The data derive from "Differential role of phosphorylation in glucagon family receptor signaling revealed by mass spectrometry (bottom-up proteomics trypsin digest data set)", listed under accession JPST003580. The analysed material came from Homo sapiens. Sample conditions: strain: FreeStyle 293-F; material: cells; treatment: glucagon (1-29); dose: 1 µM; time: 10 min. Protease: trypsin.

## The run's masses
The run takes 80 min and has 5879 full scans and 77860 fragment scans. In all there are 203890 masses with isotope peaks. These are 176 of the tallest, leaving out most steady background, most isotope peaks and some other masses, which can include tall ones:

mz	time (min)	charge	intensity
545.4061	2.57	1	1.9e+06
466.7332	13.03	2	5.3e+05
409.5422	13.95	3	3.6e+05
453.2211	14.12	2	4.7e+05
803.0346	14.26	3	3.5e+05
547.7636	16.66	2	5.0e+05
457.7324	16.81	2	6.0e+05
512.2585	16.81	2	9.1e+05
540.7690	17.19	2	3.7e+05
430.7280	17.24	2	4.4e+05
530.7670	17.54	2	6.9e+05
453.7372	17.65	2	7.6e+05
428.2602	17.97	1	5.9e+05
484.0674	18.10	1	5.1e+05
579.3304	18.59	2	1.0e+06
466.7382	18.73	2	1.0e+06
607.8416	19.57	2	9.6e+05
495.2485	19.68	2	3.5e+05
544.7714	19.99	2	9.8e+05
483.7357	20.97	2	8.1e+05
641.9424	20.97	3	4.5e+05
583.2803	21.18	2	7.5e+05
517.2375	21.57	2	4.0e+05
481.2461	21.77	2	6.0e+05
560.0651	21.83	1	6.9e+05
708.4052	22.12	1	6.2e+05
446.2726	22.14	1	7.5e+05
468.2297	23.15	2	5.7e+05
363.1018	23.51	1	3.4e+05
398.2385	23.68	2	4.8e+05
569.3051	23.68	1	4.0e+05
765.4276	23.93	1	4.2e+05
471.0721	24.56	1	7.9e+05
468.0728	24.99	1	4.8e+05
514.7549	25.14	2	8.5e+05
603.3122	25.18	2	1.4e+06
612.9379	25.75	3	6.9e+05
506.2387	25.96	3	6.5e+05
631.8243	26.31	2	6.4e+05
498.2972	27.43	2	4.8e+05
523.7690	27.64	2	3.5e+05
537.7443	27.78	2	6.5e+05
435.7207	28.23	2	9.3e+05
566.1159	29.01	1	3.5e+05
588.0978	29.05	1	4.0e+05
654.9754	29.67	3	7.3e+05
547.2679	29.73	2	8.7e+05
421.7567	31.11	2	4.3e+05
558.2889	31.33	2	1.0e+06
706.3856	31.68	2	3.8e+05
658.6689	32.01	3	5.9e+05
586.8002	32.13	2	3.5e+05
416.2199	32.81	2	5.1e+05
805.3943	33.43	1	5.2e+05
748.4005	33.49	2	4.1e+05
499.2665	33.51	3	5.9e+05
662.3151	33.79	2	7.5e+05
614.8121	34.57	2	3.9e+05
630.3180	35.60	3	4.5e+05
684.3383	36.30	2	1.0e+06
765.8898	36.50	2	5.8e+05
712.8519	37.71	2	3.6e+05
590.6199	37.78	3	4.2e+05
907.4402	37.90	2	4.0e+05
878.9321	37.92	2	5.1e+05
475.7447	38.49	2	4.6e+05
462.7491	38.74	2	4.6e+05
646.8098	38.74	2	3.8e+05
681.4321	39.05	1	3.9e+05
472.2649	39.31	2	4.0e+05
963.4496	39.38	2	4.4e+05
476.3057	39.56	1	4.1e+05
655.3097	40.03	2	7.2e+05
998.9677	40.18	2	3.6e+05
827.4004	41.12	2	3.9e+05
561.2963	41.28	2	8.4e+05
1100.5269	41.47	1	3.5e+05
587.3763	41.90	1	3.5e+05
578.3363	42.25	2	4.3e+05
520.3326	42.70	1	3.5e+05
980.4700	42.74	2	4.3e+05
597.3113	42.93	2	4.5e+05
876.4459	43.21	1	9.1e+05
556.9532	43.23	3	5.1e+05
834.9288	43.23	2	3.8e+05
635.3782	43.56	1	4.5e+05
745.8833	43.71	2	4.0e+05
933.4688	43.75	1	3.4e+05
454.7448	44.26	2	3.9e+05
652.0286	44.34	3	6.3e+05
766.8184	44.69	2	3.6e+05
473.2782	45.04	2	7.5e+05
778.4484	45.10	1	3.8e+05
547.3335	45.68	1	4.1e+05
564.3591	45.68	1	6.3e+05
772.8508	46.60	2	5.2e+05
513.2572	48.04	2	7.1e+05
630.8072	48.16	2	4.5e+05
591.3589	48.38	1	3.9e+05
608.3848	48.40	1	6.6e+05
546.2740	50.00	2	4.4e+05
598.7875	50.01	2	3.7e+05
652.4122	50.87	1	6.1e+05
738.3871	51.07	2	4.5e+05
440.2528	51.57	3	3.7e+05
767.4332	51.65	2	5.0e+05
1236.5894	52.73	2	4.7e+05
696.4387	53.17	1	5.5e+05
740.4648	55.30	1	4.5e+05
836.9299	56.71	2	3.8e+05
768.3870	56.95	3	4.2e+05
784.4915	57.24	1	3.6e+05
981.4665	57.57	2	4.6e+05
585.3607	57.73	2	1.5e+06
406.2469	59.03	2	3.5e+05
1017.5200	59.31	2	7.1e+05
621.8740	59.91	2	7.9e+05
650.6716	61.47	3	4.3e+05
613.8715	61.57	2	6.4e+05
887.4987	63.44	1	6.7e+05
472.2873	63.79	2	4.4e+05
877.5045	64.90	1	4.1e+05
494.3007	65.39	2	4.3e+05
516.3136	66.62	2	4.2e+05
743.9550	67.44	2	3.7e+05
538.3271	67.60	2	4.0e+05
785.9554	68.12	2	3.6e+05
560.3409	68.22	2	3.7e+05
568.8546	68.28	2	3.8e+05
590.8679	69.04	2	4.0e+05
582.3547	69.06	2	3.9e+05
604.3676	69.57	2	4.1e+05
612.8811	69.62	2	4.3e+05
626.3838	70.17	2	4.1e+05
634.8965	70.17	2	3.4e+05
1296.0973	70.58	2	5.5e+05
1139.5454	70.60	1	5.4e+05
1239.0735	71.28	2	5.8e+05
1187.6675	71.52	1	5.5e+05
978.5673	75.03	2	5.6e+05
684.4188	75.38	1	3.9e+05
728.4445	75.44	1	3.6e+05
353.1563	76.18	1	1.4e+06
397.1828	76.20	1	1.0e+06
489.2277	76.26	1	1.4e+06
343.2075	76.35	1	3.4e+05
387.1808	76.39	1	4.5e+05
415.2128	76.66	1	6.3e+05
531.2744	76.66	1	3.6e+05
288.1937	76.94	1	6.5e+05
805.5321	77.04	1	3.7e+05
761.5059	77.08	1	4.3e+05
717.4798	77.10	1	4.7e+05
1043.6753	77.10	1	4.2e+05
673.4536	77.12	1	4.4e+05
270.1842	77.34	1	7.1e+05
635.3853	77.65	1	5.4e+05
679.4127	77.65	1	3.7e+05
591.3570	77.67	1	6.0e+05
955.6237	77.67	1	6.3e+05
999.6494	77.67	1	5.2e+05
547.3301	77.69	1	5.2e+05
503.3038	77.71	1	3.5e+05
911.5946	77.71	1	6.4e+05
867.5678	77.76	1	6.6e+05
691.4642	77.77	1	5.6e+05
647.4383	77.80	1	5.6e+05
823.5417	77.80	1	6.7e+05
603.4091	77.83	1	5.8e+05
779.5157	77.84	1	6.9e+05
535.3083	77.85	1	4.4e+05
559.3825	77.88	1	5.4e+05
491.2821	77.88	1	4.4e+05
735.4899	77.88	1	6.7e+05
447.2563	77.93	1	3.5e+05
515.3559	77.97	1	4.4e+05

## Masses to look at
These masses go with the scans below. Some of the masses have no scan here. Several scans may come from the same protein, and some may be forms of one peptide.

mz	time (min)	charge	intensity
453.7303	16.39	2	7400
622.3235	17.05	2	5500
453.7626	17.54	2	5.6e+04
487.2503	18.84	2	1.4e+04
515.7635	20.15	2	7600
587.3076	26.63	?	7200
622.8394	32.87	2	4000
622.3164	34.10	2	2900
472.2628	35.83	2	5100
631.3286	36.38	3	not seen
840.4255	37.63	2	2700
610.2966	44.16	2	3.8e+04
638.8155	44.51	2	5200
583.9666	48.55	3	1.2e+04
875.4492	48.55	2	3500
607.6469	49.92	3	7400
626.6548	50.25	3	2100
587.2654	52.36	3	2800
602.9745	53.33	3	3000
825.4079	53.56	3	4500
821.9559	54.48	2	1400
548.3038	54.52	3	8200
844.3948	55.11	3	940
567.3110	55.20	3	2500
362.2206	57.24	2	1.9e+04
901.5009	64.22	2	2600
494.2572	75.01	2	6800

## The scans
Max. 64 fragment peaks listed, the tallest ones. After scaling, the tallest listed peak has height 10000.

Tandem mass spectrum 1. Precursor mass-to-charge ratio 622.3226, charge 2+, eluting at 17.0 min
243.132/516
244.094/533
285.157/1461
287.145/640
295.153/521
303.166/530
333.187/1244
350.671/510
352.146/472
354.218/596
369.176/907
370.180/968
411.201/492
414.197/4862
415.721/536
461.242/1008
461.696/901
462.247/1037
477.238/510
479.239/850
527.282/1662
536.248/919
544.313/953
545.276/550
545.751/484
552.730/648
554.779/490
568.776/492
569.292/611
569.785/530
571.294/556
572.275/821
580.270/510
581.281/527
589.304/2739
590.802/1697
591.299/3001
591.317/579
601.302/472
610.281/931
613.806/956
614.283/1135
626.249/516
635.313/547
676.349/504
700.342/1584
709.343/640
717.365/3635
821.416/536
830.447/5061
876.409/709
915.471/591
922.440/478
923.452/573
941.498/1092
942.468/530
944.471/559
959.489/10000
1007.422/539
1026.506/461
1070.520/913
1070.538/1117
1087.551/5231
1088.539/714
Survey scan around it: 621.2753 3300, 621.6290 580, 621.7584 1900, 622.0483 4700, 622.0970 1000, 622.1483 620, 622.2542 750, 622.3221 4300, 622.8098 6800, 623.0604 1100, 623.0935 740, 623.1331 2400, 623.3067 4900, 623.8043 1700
Proposed sequence: (cam)-VQELQQQSAR (very likely, 90%)
Labelled peaks:
333.19 y3 +SAR
461.24 y4 +Q
589.30 y5 +Q
295.15 y5(2+)
717.37 y6 +Q
830.45 y7 +L
415.72 y7(2+)
959.49 y8 +E
1087.55 y9 +Q
285.16 b2 +(cam)-VQ
414.20 b3 +E
527.28 b4 +L
571.29 y5-H2O
572.28 y5-NH3
700.34 y6-NH3
350.67 y6-NH3(2+)
942.47 y8-NH3
1070.52 y9-NH3
613.81 precursor-NH3(2+)
243.13 int(EL)

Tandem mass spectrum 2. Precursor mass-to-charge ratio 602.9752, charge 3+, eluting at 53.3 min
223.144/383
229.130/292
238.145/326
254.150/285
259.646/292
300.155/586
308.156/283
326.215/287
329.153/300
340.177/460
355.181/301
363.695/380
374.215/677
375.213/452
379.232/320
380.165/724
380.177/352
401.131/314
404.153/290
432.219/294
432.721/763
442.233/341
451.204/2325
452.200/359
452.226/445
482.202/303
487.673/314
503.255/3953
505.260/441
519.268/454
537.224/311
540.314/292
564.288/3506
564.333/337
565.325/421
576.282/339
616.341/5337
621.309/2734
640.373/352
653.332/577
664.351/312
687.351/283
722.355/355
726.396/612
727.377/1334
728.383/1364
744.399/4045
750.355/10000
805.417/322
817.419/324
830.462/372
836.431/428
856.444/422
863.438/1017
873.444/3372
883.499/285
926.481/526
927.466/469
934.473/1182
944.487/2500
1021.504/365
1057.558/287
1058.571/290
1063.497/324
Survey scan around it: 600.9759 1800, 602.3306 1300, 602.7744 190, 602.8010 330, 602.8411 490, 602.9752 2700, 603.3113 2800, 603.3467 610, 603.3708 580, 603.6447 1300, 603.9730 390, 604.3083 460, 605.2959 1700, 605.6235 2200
Proposed sequence: (cam)-HGQALGELAEQLEQAR (toss-up, 60%); alternatively H(cam)GQALGELAEQLEQAR (long shot, 10%)
Localization is not certain.
Labelled peaks (best match):
374.22 y3 +QAR
503.26 y4 +E
616.34 y5 +L
744.40 y6 +Q
873.44 y7 +E
944.49 y8 +A
1057.56 y9 +L
380.17 b3 +(cam)-HGQ
451.20 b4 +A
564.29 b5 +L
621.31 b6 +G
750.36 b7 +E
863.44 b8 +L
432.22 b8(2+)
934.47 b9 +A
1063.50 b10 +E
229.13 y2-NH3
300.16 y5-NH3(2+)
726.40 y6-H2O
727.38 y6-NH3
363.70 y6-H2O(2+)
926.48 y8-H2O
927.47 y8-NH3
722.36 a7
442.23 int(LAEQ)

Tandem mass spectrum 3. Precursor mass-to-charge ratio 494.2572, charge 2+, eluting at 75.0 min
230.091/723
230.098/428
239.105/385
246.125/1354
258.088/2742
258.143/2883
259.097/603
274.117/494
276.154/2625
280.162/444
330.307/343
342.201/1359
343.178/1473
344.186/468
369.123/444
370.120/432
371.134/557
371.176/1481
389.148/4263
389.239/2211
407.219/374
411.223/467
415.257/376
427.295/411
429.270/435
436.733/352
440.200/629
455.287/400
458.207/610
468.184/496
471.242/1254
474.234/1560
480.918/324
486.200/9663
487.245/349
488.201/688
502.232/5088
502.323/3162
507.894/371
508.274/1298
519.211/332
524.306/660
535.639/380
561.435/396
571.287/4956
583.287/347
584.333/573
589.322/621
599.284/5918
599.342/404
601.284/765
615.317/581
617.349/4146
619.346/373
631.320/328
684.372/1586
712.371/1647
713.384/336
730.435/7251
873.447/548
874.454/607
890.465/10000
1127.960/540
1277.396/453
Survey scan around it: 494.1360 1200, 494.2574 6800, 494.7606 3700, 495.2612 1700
Proposed sequence: QNQDLIEK (very likely, 90%)
Labelled peaks:
276.15 y2 +EK
389.24 y3 +I
502.32 y4 +L
617.35 y5 +D
486.20 b4
599.28 b5 +L
712.37 b6 +I
258.14 y2-H2O
599.34 y5-H2O
468.18 b4-H2O
343.18 a3
571.29 a5
342.20 int(DLI)
471.24 int(DLIE)

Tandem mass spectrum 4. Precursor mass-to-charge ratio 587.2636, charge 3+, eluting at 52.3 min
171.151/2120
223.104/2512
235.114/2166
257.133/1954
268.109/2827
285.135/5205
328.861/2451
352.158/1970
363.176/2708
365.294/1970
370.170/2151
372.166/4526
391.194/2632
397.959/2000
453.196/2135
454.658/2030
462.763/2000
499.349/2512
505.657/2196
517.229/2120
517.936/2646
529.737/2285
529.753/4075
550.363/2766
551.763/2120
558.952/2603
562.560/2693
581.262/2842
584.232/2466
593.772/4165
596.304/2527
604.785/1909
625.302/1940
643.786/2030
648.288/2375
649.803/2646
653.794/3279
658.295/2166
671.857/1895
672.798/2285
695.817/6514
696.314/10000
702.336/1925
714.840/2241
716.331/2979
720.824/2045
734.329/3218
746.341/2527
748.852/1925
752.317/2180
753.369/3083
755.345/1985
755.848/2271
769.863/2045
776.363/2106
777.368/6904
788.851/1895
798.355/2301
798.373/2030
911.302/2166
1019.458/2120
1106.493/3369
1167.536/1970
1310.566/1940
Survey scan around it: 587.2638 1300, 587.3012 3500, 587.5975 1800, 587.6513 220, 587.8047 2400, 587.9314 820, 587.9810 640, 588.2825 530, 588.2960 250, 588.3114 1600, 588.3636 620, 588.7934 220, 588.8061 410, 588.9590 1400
Proposed sequence: FHSPQHPPEEFGFGF (near certain, 99%)
Labelled peaks:
223.10 y2 +GF
370.17 y3 +F
285.14 b2 +FH
372.17 b3 +S
235.11 b4(2+) +P
734.33 b6 +QH
593.77 b10(2+)
695.82 b12(2+) +FG
798.36 y14-NH3(2+)
716.33 b6-H2O
658.30 b11-H2O(2+)
788.85 b14-H2O(2+)
581.26 precursor-H2O(3+)
363.18 int(PQH)
453.20 int(PPEE)
696.31 b12(2+) iso1

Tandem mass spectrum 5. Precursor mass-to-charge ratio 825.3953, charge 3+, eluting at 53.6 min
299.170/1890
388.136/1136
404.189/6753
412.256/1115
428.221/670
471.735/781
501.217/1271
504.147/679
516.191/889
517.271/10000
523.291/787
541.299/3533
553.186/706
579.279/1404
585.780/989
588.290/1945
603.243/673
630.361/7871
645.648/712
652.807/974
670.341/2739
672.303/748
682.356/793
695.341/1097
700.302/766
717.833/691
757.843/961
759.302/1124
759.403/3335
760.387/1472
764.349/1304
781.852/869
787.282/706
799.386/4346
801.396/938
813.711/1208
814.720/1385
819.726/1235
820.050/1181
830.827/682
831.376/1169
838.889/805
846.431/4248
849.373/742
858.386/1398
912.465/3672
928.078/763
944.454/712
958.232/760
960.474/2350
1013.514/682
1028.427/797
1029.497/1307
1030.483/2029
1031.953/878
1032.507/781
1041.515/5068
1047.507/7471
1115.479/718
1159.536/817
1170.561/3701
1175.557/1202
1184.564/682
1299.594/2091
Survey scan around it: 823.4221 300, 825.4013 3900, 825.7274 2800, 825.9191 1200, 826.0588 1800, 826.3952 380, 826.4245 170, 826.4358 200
Proposed sequence: LGQLEEELEEEQSNSELLNDR (near certain, 99%)
Labelled peaks:
404.19 y3 +NDR
517.27 y4 +L
630.36 y5 +L
759.40 y6 +E
846.43 y7 +S
960.47 y8 +N
1047.51 y9 +S
1175.56 y10 +Q
588.29 y10(2+)
652.81 y11(2+) +E
781.85 y13(2+) +EE
1031.95 y17(2+)
299.17 b3 +LGQ
412.26 b4 +L
541.30 b5 +E
670.34 b6 +E
799.39 b7 +E
912.47 b8 +L
1041.52 b9 +E
1170.56 b10 +E
1299.59 b11 +E
471.74 y8-H2O(2+)
1029.50 y9-H2O
1030.48 y9-NH3
579.28 y10-H2O(2+)
523.29 b5-H2O
1013.51 a9
819.73 precursor-NH3(3+)
388.14 int(EEE)
501.22 int(LEEE)
516.19 int(EEEQ)

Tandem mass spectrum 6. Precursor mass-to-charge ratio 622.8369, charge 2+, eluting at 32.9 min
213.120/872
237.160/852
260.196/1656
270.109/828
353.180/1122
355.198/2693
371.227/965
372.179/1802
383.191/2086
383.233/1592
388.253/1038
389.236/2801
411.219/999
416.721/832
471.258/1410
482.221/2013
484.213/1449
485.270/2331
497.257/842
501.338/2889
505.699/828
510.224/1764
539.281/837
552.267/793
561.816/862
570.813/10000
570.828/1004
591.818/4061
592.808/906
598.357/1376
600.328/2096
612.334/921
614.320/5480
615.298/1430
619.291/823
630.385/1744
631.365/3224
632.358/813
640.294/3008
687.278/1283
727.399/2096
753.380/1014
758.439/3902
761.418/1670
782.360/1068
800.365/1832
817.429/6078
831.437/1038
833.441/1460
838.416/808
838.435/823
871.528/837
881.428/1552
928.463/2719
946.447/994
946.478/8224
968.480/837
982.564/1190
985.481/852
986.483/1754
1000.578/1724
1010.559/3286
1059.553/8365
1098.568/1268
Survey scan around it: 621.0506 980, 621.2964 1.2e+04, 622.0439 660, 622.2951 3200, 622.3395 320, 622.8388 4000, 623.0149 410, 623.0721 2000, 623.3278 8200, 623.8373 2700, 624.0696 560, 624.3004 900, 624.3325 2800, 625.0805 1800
Proposed sequence: (cam)-KLEGELEELK (very likely, 85%)
Labelled peaks:
260.20 y2 +LK
389.24 y3 +E
631.37 y5 +LE
817.43 y7 +GE
946.48 y8 +E
1059.55 y9 +L
485.27 b4
727.40 b6 +EL
985.48 b8 +EE
1098.57 b9 +L
371.23 y3-H2O
928.46 y8-H2O
411.22 b3-NH3
355.20 b6-H2O(2+)
838.44 b7-H2O
372.18 int(ELE)

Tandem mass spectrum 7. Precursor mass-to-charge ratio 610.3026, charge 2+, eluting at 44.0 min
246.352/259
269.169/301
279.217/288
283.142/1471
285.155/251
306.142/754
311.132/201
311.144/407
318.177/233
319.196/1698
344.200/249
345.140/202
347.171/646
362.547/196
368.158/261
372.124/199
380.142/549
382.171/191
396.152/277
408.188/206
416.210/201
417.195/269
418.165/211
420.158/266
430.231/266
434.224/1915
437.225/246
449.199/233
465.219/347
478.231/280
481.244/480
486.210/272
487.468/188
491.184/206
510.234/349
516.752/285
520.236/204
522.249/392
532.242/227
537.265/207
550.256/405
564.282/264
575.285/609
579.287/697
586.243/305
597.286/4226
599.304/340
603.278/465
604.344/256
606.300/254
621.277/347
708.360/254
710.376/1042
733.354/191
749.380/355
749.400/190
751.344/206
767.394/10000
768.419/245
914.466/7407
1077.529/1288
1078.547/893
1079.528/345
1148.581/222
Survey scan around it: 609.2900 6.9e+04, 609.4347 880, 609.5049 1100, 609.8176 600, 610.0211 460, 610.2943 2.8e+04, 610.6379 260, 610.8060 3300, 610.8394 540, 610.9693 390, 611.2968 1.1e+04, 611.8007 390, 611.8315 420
Proposed sequence: AAYFGIYDTAK (near certain, 99%)
Labelled peaks:
319.20 y3 +TAK
434.22 y4 +D
597.29 y5 +Y
710.38 y6 +I
767.39 y7 +G
914.47 y8 +F
1077.53 y9 +Y
1148.58 y10 +A
306.14 b3 +AAY
510.23 b5 +FG
416.21 y4-H2O
417.20 y4-NH3
579.29 y5-H2O
347.17 y6-NH3(2+)
749.38 y7-H2O
368.16 int(YFG)
481.24 int(YFGI)

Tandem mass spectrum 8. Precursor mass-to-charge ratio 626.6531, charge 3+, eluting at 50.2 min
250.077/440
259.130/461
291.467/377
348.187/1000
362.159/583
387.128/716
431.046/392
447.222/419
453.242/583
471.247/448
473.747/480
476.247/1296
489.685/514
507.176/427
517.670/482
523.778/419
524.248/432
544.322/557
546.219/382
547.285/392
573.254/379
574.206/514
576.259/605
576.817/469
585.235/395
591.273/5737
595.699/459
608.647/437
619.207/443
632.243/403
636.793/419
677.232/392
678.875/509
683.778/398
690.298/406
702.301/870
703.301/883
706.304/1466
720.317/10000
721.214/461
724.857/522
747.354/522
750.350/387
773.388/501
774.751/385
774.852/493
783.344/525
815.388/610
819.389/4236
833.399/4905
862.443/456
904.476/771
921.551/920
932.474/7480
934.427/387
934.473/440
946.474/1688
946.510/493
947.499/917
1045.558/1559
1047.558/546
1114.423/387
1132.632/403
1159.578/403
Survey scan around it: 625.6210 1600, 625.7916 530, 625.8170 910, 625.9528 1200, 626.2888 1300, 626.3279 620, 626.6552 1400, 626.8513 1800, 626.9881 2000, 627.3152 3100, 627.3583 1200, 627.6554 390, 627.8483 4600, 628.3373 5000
Proposed sequence: (cam)-KFEEDLLLLEDQNSK (long shot, 30%); alternatively KFEE(cam)DLLLLEDQNSK (long shot, 10%); alternatively KFE(cam)EDLLLLEDQNSK (long shot, 10%); alternatively KFEED(cam)LLLLEDQNSK (long shot, 10%)
Localization is not certain.
Labelled peaks (best match):
348.19 y3 +NSK
476.25 y4 +Q
720.32 y6 +ED
833.40 y7 +L
473.75 y8(2+) +L
773.39 y13(2+)
591.27 b4
706.30 b5 +D
819.39 b6 +L
932.47 b7 +L
1045.56 b8 +L
702.30 y6-H2O
815.39 y7-H2O
904.48 a7
471.25 int(EDLL)

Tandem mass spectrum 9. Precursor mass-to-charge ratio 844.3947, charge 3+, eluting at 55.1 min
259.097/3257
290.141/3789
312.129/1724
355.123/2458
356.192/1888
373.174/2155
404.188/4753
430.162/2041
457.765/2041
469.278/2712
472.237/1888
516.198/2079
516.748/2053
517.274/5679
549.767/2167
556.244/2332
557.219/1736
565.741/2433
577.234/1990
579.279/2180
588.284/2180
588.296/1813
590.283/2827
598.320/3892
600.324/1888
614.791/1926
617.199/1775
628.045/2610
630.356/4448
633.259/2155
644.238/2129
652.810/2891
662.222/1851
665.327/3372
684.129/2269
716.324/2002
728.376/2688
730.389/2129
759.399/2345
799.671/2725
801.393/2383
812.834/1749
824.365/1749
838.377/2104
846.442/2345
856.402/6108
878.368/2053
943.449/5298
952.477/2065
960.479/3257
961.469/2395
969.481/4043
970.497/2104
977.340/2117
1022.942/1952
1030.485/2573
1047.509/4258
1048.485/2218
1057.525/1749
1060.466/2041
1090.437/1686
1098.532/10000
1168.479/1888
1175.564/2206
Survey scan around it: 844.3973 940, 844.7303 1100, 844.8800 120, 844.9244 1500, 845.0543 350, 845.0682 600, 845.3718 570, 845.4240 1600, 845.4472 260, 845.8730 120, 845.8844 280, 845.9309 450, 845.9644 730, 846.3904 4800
Relative to scan 5, the neutral mass is about 57.00 Da heavier. Recurring here: that scan's y5, y6, y7, y8, y9, y10, y10(2+) and y11(2+). Shifted by that mass: scan 5's b7 to 856.40, b8 to 969.48, b9 to 1098.53.
Proposed sequence: (cam)-LGQLEEELEEEQSNSELLNDR (likely, 70%)
Labelled peaks:
290.14 y2 +DR
404.19 y3 +N
517.27 y4 +L
630.36 y5 +L
759.40 y6 +E
846.44 y7 +S
960.48 y8 +N
1047.51 y9 +S
1175.56 y10 +Q
588.28 y10(2+)
652.81 y11(2+) +E
838.38 y14(2+) +LEE
356.19 b3 +(cam)-LGQ
469.28 b4 +L
598.32 b5 +E
856.40 b7 +EE
969.48 b8 +L
1098.53 b9 +E
943.45 y8-NH3
1030.49 y9-NH3
579.28 y10-H2O(2+)
1022.94 y17-H2O(2+)
952.48 b8-NH3

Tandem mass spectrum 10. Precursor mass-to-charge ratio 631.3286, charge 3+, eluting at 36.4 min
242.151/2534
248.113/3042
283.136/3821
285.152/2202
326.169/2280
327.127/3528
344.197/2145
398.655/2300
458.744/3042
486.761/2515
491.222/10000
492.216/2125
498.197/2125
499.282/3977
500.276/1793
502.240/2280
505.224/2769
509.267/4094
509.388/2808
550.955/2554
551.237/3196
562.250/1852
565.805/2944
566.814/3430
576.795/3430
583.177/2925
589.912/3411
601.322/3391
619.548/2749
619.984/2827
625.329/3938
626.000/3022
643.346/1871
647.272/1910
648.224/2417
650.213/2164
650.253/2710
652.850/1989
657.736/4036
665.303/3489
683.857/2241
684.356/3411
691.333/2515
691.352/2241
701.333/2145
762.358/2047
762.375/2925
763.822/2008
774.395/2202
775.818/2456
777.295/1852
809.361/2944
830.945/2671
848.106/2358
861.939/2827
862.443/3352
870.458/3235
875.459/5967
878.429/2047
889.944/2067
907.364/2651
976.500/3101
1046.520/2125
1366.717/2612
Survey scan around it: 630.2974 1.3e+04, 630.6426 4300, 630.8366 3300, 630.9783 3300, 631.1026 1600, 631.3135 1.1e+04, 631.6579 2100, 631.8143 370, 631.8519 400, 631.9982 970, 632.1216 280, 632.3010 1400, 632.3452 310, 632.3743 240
Proposed sequence: GIAFHPVHGTLATVGSDGR (very likely, 85%)
Labelled peaks:
491.22 y5
691.33 y7 +TV
762.38 y8 +A
875.46 y9 +L
976.50 y10 +T
1366.72 y14
683.86 y14(2+)
242.15 b3 +GIA
458.74 b9(2+)
509.27 b10(2+) +T
565.81 b11(2+) +L
601.32 b12(2+) +A
576.80 y12-H2O(2+)
625.33 precursor-H2O(3+)
684.36 y14(2+) iso1

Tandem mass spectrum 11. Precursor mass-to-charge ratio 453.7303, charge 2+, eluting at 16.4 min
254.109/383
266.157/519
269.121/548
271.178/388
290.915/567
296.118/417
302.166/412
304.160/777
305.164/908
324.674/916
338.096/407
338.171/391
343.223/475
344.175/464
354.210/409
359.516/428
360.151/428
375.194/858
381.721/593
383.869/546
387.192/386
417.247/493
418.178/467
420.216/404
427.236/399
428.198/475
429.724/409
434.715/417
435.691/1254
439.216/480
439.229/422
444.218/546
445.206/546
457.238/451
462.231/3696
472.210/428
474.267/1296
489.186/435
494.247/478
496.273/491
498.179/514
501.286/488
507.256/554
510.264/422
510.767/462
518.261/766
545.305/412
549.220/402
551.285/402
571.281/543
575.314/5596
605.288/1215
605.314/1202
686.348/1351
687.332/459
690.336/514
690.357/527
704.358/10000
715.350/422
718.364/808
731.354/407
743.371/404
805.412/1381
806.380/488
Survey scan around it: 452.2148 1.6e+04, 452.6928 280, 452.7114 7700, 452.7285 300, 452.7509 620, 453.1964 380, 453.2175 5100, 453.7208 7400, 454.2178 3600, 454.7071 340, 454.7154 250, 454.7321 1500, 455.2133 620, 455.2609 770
Proposed sequence: TTELSAER (near certain, 99%)
Labelled peaks:
304.16 y2 +ER
375.19 y3 +A
462.23 y4 +S
575.31 y5 +L
704.36 y6 +E
805.41 y7 +T
444.22 y4-H2O
445.21 y4-NH3
686.35 y6-H2O
687.33 y6-NH3
344.18 y6-NH3(2+)

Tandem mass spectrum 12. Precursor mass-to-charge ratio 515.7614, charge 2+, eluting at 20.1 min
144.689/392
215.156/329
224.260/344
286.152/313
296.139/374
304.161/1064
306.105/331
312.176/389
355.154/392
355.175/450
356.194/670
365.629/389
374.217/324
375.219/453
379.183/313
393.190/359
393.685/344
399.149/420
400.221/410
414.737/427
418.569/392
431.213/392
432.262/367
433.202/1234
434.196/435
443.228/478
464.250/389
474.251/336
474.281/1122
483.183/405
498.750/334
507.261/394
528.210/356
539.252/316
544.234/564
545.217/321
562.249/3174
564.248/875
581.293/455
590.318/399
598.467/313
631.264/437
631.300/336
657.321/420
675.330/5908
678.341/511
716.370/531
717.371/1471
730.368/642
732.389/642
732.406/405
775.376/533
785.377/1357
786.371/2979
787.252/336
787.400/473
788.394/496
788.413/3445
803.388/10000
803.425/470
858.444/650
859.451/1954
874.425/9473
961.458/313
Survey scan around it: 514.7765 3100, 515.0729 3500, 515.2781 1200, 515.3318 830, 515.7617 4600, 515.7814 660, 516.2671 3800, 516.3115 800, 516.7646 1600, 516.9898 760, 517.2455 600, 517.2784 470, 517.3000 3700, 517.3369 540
Proposed sequence: (cam)-VAQLEEER (very likely, 85%)
Labelled peaks:
304.16 y2 +ER
433.20 y3 +E
562.25 y4 +E
675.33 y5 +L
803.39 y6 +Q
874.43 y7 +A
356.19 b3 +(cam)-VAQ
286.15 y2-H2O
544.23 y4-H2O
545.22 y4-NH3
657.32 y5-H2O
785.38 y6-H2O
393.19 y6-H2O(2+)
393.69 y6-NH3(2+)
581.29 b5-NH3

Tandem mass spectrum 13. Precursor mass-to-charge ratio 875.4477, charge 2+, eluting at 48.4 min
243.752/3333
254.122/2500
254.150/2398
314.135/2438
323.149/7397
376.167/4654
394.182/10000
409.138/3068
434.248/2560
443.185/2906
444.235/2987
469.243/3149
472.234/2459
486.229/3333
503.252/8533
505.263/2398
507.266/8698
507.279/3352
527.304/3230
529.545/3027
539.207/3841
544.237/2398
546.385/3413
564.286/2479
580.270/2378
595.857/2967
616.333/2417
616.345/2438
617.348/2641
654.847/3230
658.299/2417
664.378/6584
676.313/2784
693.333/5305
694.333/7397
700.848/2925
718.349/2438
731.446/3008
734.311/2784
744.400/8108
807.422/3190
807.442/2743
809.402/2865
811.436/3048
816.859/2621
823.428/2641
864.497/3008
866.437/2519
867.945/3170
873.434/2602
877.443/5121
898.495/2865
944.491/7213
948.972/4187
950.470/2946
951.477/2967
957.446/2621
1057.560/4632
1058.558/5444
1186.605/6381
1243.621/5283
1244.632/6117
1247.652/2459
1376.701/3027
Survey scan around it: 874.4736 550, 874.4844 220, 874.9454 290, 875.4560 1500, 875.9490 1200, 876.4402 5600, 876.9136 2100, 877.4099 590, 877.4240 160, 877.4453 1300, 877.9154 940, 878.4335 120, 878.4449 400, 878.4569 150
Proposed sequence: HGQALGELAEQLEQAR (near certain, 99%)
Labelled peaks:
503.25 y4
616.35 y5 +L
744.40 y6 +Q
873.43 y7 +E
944.49 y8 +A
1057.56 y9 +L
1186.61 y10 +E
1243.62 y11 +G
323.15 b3 +HGQ
394.18 b4 +A
507.27 b5 +L
564.29 b6 +G
693.33 b7 +E
877.44 b9 +LA
1247.65 b12 +EQL
1376.70 b13 +E
486.23 y4-NH3
376.17 b4-H2O
676.31 b7-NH3
866.44 precursor-H2O(2+)
1058.56 y9 iso1
1244.63 y11 iso1

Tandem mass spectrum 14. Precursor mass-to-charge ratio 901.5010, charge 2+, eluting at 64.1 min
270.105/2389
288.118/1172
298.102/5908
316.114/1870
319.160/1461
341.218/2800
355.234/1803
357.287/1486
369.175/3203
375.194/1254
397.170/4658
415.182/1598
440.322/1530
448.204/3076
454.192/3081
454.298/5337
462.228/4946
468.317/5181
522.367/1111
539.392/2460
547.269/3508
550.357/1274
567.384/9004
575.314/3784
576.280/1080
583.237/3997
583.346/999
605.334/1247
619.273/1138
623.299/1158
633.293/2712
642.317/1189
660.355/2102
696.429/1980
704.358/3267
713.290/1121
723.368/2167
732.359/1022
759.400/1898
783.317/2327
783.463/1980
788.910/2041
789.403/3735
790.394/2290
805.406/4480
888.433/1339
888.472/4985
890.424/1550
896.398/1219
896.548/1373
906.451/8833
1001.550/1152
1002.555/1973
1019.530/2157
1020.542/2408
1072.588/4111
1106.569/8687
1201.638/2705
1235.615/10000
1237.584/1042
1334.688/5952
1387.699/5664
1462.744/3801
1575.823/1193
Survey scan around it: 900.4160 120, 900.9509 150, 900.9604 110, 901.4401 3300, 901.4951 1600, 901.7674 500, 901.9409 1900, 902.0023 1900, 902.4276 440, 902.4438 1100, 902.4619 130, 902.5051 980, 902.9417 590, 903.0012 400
Against scan 11, this peptide measures about 895.54 Da heavier. Shared peaks include that scan's y3, y4, y5, y6 and y7.
Proposed sequence: LLLQVESLTTELSAER (near certain, 99%)
Labelled peaks:
375.19 y3 +AER
462.23 y4 +S
575.31 y5 +L
704.36 y6 +E
805.41 y7 +T
906.45 y8 +T
1019.53 y9 +L
1106.57 y10 +S
1235.62 y11 +E
1334.69 y12 +V
1462.74 y13 +Q
1575.82 y14 +L
468.32 b4
567.38 b5 +V
696.43 b6 +E
783.46 b7 +S
896.55 b8 +L
888.43 y8-H2O
723.37 y13-NH3(2+)
550.36 b5-NH3
440.32 a4
539.39 a5
288.12 int(SAE)
341.22 int(LQV)
355.23 int(LLQ)
1020.54 y9 iso1

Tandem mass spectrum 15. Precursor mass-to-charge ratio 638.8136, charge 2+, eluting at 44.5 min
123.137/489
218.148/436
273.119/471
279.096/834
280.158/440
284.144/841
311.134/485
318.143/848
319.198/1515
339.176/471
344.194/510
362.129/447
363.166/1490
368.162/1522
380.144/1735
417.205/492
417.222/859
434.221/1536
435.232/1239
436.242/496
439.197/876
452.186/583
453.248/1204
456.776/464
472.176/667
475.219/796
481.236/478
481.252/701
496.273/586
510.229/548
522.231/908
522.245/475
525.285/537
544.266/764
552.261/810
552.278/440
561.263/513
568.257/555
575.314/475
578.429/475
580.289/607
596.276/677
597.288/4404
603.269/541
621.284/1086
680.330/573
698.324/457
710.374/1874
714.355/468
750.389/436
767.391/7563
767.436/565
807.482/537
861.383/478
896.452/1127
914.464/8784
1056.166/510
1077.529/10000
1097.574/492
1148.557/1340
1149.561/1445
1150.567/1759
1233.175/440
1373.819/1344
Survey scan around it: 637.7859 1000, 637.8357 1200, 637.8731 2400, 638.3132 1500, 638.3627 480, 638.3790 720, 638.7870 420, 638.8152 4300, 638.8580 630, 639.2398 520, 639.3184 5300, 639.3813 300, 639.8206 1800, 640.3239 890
Against scan 7, this peptide measures about 57.02 Da heavier. Shared peaks include scan 7's y3, y4, y5, y6, y7, y8, y9 and y10. Moved by the same mass: that scan's b3 to 363.17.
Proposed sequence: (cam)-AAYFGIYDTAK (very likely, 90%)
Labelled peaks:
218.15 y2 +AK
319.20 y3 +T
434.22 y4 +D
597.29 y5 +Y
710.37 y6 +I
767.39 y7 +G
914.46 y8 +F
1077.53 y9 +Y
1148.56 y10 +A
363.17 b3 +(cam)-AAY
510.23 b4 +F
680.33 b6 +GI
417.21 y4-NH3
896.45 y8-H2O
279.10 int(YD)
368.16 int(YFG)
380.14 int(YDT)
439.20 int(AYFG)
1149.56 y10 iso1
1150.57 y10 iso2

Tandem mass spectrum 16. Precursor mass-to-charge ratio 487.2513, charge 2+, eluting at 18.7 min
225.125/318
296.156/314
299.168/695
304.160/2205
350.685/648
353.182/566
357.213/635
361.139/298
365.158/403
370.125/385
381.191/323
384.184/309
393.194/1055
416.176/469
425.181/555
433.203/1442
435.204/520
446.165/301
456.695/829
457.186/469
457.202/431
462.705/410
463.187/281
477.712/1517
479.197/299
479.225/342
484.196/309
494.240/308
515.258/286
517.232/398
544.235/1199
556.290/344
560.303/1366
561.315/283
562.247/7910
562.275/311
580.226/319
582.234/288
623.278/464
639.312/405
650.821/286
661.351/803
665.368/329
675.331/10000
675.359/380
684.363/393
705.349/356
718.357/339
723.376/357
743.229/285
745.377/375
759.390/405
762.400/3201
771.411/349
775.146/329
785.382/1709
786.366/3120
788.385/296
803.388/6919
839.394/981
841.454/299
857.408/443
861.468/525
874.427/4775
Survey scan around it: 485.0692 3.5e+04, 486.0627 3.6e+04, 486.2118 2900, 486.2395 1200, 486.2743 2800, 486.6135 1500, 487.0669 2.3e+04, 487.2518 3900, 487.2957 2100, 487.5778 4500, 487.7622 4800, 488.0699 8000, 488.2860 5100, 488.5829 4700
Relative to scan 12, this peptide measures about 57.02 Da lighter. Shared peaks include scan 12's y2, y3, y4, y5, y6 and y7. Shifted by that mass: that scan's b3 to 299.17.
Proposed sequence: VAQLEEER (near certain, 99%)
Labelled peaks:
304.16 y2 +ER
433.20 y3 +E
562.25 y4 +E
675.33 y5 +L
803.39 y6 +Q
874.43 y7 +A
299.17 b3 +VAQ
416.18 y3-NH3
544.24 y4-H2O
785.38 y6-H2O
786.37 y6-NH3
393.19 y6-H2O(2+)

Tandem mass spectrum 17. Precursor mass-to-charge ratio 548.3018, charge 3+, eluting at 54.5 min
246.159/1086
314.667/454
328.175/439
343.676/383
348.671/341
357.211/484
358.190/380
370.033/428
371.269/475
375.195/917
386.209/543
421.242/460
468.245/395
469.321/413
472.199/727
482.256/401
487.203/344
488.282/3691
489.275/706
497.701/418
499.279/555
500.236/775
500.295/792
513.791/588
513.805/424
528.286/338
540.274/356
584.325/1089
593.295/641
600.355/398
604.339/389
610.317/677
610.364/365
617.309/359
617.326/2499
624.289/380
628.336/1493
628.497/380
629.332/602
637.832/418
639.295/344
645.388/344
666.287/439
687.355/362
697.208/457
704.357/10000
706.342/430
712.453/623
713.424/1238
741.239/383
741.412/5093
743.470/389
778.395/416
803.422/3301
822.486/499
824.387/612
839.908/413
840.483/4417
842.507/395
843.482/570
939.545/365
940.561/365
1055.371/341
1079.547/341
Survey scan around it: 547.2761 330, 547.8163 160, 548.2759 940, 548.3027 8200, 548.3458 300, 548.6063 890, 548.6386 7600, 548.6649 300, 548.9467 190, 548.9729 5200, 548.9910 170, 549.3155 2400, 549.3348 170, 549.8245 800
Proposed sequence: KQELELVVSELEAR (near certain, 99%)
Labelled peaks:
246.16 y2 +AR
375.20 y3 +E
488.28 y4 +L
617.33 y5 +E
704.36 y6 +S
803.42 y7 +V
386.21 b3 +KQE
499.28 b4 +L
628.34 b5 +E
314.67 b5(2+)
741.41 b6 +L
840.48 b7 +V
939.55 b8 +V
513.79 b9(2+) +S
343.68 y6-H2O(2+)
482.26 b4-NH3
610.32 b5-H2O
822.49 b7-H2O
500.24 int(QELE)

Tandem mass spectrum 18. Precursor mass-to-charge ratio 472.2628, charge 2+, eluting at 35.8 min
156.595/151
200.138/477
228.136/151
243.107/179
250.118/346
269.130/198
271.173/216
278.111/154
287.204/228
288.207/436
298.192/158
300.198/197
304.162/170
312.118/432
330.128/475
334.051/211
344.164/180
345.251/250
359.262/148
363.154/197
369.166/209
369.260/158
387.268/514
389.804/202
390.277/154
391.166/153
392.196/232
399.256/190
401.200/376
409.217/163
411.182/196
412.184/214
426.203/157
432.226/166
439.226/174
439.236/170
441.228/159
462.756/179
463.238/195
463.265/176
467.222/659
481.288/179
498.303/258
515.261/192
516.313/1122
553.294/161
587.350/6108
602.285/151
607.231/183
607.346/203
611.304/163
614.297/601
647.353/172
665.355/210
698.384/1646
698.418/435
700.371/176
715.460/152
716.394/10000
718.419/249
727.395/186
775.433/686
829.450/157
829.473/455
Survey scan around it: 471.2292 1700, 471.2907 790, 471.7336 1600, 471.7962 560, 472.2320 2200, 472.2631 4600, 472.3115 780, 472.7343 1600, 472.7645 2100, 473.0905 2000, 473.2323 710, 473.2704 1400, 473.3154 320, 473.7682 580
Proposed sequence: (cam)-GLEAEVLR (very likely, 85%)
Labelled peaks:
288.21 y2 +LR
387.27 y3 +V
516.31 y4 +E
587.35 y5 +A
716.39 y6 +E
829.47 y7 +L
228.14 b2 +(cam)-GL
271.17 y2-NH3
369.26 y3-H2O
498.30 y4-H2O
698.38 y6-H2O
200.14 a2
463.27 precursor-H2O(2+)
312.12 int(EAE-H2O)
330.13 int(EAE)

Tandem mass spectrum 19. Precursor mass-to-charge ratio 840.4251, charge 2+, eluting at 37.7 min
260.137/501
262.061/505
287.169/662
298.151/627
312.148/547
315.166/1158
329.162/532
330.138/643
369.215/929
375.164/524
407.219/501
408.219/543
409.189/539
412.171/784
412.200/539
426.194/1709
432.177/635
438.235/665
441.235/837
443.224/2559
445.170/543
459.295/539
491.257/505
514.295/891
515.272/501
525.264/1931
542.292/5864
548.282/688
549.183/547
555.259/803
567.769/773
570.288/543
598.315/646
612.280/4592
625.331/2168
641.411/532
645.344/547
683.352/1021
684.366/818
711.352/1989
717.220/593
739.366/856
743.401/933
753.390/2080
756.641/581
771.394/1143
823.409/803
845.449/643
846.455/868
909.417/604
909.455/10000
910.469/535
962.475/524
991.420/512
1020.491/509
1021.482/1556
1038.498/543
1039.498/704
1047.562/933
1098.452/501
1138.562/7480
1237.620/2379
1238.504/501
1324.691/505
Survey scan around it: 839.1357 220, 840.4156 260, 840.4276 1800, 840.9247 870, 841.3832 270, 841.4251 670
Proposed sequence: SNLQVTQPTVGM(ox)NFK (near certain, 99%)
Labelled peaks:
408.22 y3 +NFK
555.26 y4 +M(ox)
612.28 y5 +G
711.35 y6 +V
909.46 y8 +PT
1138.56 y10 +TQ
1237.62 y11 +V
683.35 y12(2+) +Q
315.17 b3 +SNL
443.22 b4 +Q
542.29 b5 +V
771.39 b7 +TQ
491.26 y4-CH4SO
548.28 y5-CH4SO
845.45 y8-CH4SO
1020.49 y9-NH3
426.19 b4-NH3
525.26 b5-NH3
625.33 b6-H2O
753.39 b7-H2O
287.17 a3
514.30 a5
743.40 a7

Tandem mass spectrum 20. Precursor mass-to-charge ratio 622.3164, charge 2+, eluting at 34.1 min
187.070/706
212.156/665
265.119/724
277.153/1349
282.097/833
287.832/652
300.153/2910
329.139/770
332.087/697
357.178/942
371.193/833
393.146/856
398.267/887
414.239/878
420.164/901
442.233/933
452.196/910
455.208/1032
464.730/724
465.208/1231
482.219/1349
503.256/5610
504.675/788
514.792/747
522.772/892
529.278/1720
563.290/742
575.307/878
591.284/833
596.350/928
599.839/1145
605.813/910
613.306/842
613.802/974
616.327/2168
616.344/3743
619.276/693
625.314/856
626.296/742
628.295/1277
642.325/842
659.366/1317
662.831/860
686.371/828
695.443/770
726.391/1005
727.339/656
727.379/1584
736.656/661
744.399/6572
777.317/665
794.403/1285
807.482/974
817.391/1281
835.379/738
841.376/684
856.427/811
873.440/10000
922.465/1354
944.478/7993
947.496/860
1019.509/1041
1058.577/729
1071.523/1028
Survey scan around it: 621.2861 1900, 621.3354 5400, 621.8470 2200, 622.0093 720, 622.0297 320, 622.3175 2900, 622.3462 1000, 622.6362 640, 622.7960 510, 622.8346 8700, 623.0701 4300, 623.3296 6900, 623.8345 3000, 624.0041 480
Against scan 13, the neutral mass is about 506.26 Da lighter. The peaks in common include that scan's y4, y5, y6, y7 and y8. Moved by the same mass: that scan's b7 to 187.07 (b2 here).
Proposed sequence: GELAEQLEQAR (near certain, 99%)
Labelled peaks:
503.26 y4
616.34 y5 +L
744.40 y6 +Q
873.44 y7 +E
944.48 y8 +A
529.28 y9(2+) +L
187.07 b2 +GE
300.15 b3 +L
371.19 b4 +A
628.30 b6 +EQ
726.39 y6-H2O
727.38 y6-NH3
856.43 y7-NH3
482.22 b5-H2O
613.31 precursor-H2O(2+)
613.80 precursor-NH3(2+)

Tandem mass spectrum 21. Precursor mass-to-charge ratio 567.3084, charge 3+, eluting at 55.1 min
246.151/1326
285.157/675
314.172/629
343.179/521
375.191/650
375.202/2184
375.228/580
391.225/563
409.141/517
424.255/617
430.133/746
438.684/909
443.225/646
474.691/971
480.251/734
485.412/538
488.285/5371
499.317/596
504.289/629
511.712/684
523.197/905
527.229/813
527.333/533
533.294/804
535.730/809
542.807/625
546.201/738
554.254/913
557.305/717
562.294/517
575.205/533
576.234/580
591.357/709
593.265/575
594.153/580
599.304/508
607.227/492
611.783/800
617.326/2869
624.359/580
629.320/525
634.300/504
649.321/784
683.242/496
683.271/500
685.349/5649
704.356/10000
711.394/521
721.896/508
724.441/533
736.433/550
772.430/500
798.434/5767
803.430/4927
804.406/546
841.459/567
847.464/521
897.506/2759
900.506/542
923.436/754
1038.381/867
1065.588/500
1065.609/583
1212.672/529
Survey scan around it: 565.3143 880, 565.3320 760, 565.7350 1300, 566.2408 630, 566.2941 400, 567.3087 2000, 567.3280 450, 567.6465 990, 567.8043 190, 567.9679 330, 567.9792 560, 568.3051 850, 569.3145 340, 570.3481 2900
Proposed sequence: (cam)-KQELELVVSELEAR (long shot, 30%); alternatively KQE(cam)LELVVSELEAR (long shot, 20%); alternatively K(cam)QELELVVSELEAR (long shot, 10%)
Localization is not certain.
Labelled peaks (best match):
246.15 y2 +AR
375.20 y3 +E
488.29 y4 +L
617.33 y5 +E
704.36 y6 +S
803.43 y7 +V
443.23 b3 +(cam)-KQE
685.35 b5 +LE
343.18 b5(2+)
798.43 b6 +L
897.51 b7 +V
599.30 y5-H2O
1065.59 b9-H2O
533.29 b9-H2O(2+)
314.17 int(LEA)

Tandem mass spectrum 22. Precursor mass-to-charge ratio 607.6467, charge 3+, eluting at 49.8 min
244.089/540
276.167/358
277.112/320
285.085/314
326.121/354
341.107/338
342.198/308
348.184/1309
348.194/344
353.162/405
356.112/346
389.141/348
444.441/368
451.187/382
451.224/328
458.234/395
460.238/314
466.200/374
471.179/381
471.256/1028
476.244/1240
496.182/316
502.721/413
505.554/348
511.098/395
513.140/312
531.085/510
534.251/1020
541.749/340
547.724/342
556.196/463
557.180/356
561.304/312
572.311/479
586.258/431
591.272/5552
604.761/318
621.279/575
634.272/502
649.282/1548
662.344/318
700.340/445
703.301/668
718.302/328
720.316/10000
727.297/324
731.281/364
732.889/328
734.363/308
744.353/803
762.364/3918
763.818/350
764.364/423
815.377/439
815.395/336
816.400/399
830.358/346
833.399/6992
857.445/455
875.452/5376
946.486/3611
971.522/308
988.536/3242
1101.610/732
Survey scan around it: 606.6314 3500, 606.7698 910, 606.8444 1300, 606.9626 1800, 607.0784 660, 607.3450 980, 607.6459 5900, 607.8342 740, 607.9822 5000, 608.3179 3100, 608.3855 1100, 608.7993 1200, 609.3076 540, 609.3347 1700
Proposed sequence: KFEEDLLLLEDQNSK (near certain, 99%)
Labelled peaks:
348.18 y3 +NSK
476.24 y4 +Q
591.27 y5 +D
720.32 y6 +E
833.40 y7 +L
946.49 y8 +L
276.17 b2 +KF
534.25 b4 +EE
649.28 b5 +D
762.36 b6 +L
875.45 b7 +L
988.54 b8 +L
1101.61 b9 +L
458.23 y4-H2O
703.30 y6-NH3
815.40 y7-H2O
700.34 y12-NH3(2+)
744.35 b6-H2O
857.45 b7-H2O
971.52 b8-NH3

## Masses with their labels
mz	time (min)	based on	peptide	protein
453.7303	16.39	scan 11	TTELSAER	MYH14
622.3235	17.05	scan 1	(cam)-VQELQQQSAR	MYH14
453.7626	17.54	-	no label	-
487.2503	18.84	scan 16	VAQLEEER	MYH14 (or a close relative)
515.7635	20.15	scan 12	(cam)-VAQLEEER	MYH14 (or a close relative)
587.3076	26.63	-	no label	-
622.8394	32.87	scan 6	(cam)-KLEGELEELK	MYH14
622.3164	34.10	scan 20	GELAEQLEQAR	MYH14
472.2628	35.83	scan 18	(cam)-GLEAEVLR	MYH14
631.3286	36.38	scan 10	GIAFHPVHGTLATVGSDGR	RAE1
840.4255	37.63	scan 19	SNLQVTQPTVGM(ox)NFK	RPS17
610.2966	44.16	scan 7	AAYFGIYDTAK	SLC25A5
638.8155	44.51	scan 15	(cam)-AAYFGIYDTAK	SLC25A5
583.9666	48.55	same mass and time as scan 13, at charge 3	HGQALGELAEQLEQAR	MYH14
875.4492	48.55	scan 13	HGQALGELAEQLEQAR	MYH14
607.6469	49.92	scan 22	KFEEDLLLLEDQNSK	MYH14
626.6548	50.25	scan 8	(cam)-KFEEDLLLLEDQNSK (only a guess)	MYH14, if the peptide is right
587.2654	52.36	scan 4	FHSPQHPPEEFGFGF	HAX1
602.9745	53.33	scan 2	(cam)-HGQALGELAEQLEQAR (uncertain)	MYH14, if the peptide is right
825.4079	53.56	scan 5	LGQLEEELEEEQSNSELLNDR	MYH14
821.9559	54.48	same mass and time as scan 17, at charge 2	KQELELVVSELEAR	MYH14
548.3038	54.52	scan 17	KQELELVVSELEAR	MYH14
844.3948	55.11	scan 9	(cam)-LGQLEEELEEEQSNSELLNDR (uncertain)	MYH14, if the peptide is right
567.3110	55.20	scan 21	(cam)-KQELELVVSELEAR (only a guess)	MYH14, if the peptide is right
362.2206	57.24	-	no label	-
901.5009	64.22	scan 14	LLLQVESLTTELSAER	MYH14
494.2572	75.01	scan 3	QNQDLIEK	CEP85

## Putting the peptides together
- Scans 1, 5, 6, 11, 12, 13, 14, 16, 17, 18, 20 and 22: 11 peptides of Myosin-14 (MYH14, Q7Z406). These scans cover residues 881-890, 899-906, 934-947, 999-1013, 1218-1233, 1638-1647, 1701-1708, 1755-1775 and 1779-1794 of its 1995 residues. 1 of the peptides could also come from a close relative. Scans 2, 8, 9 and 21 may belong here too.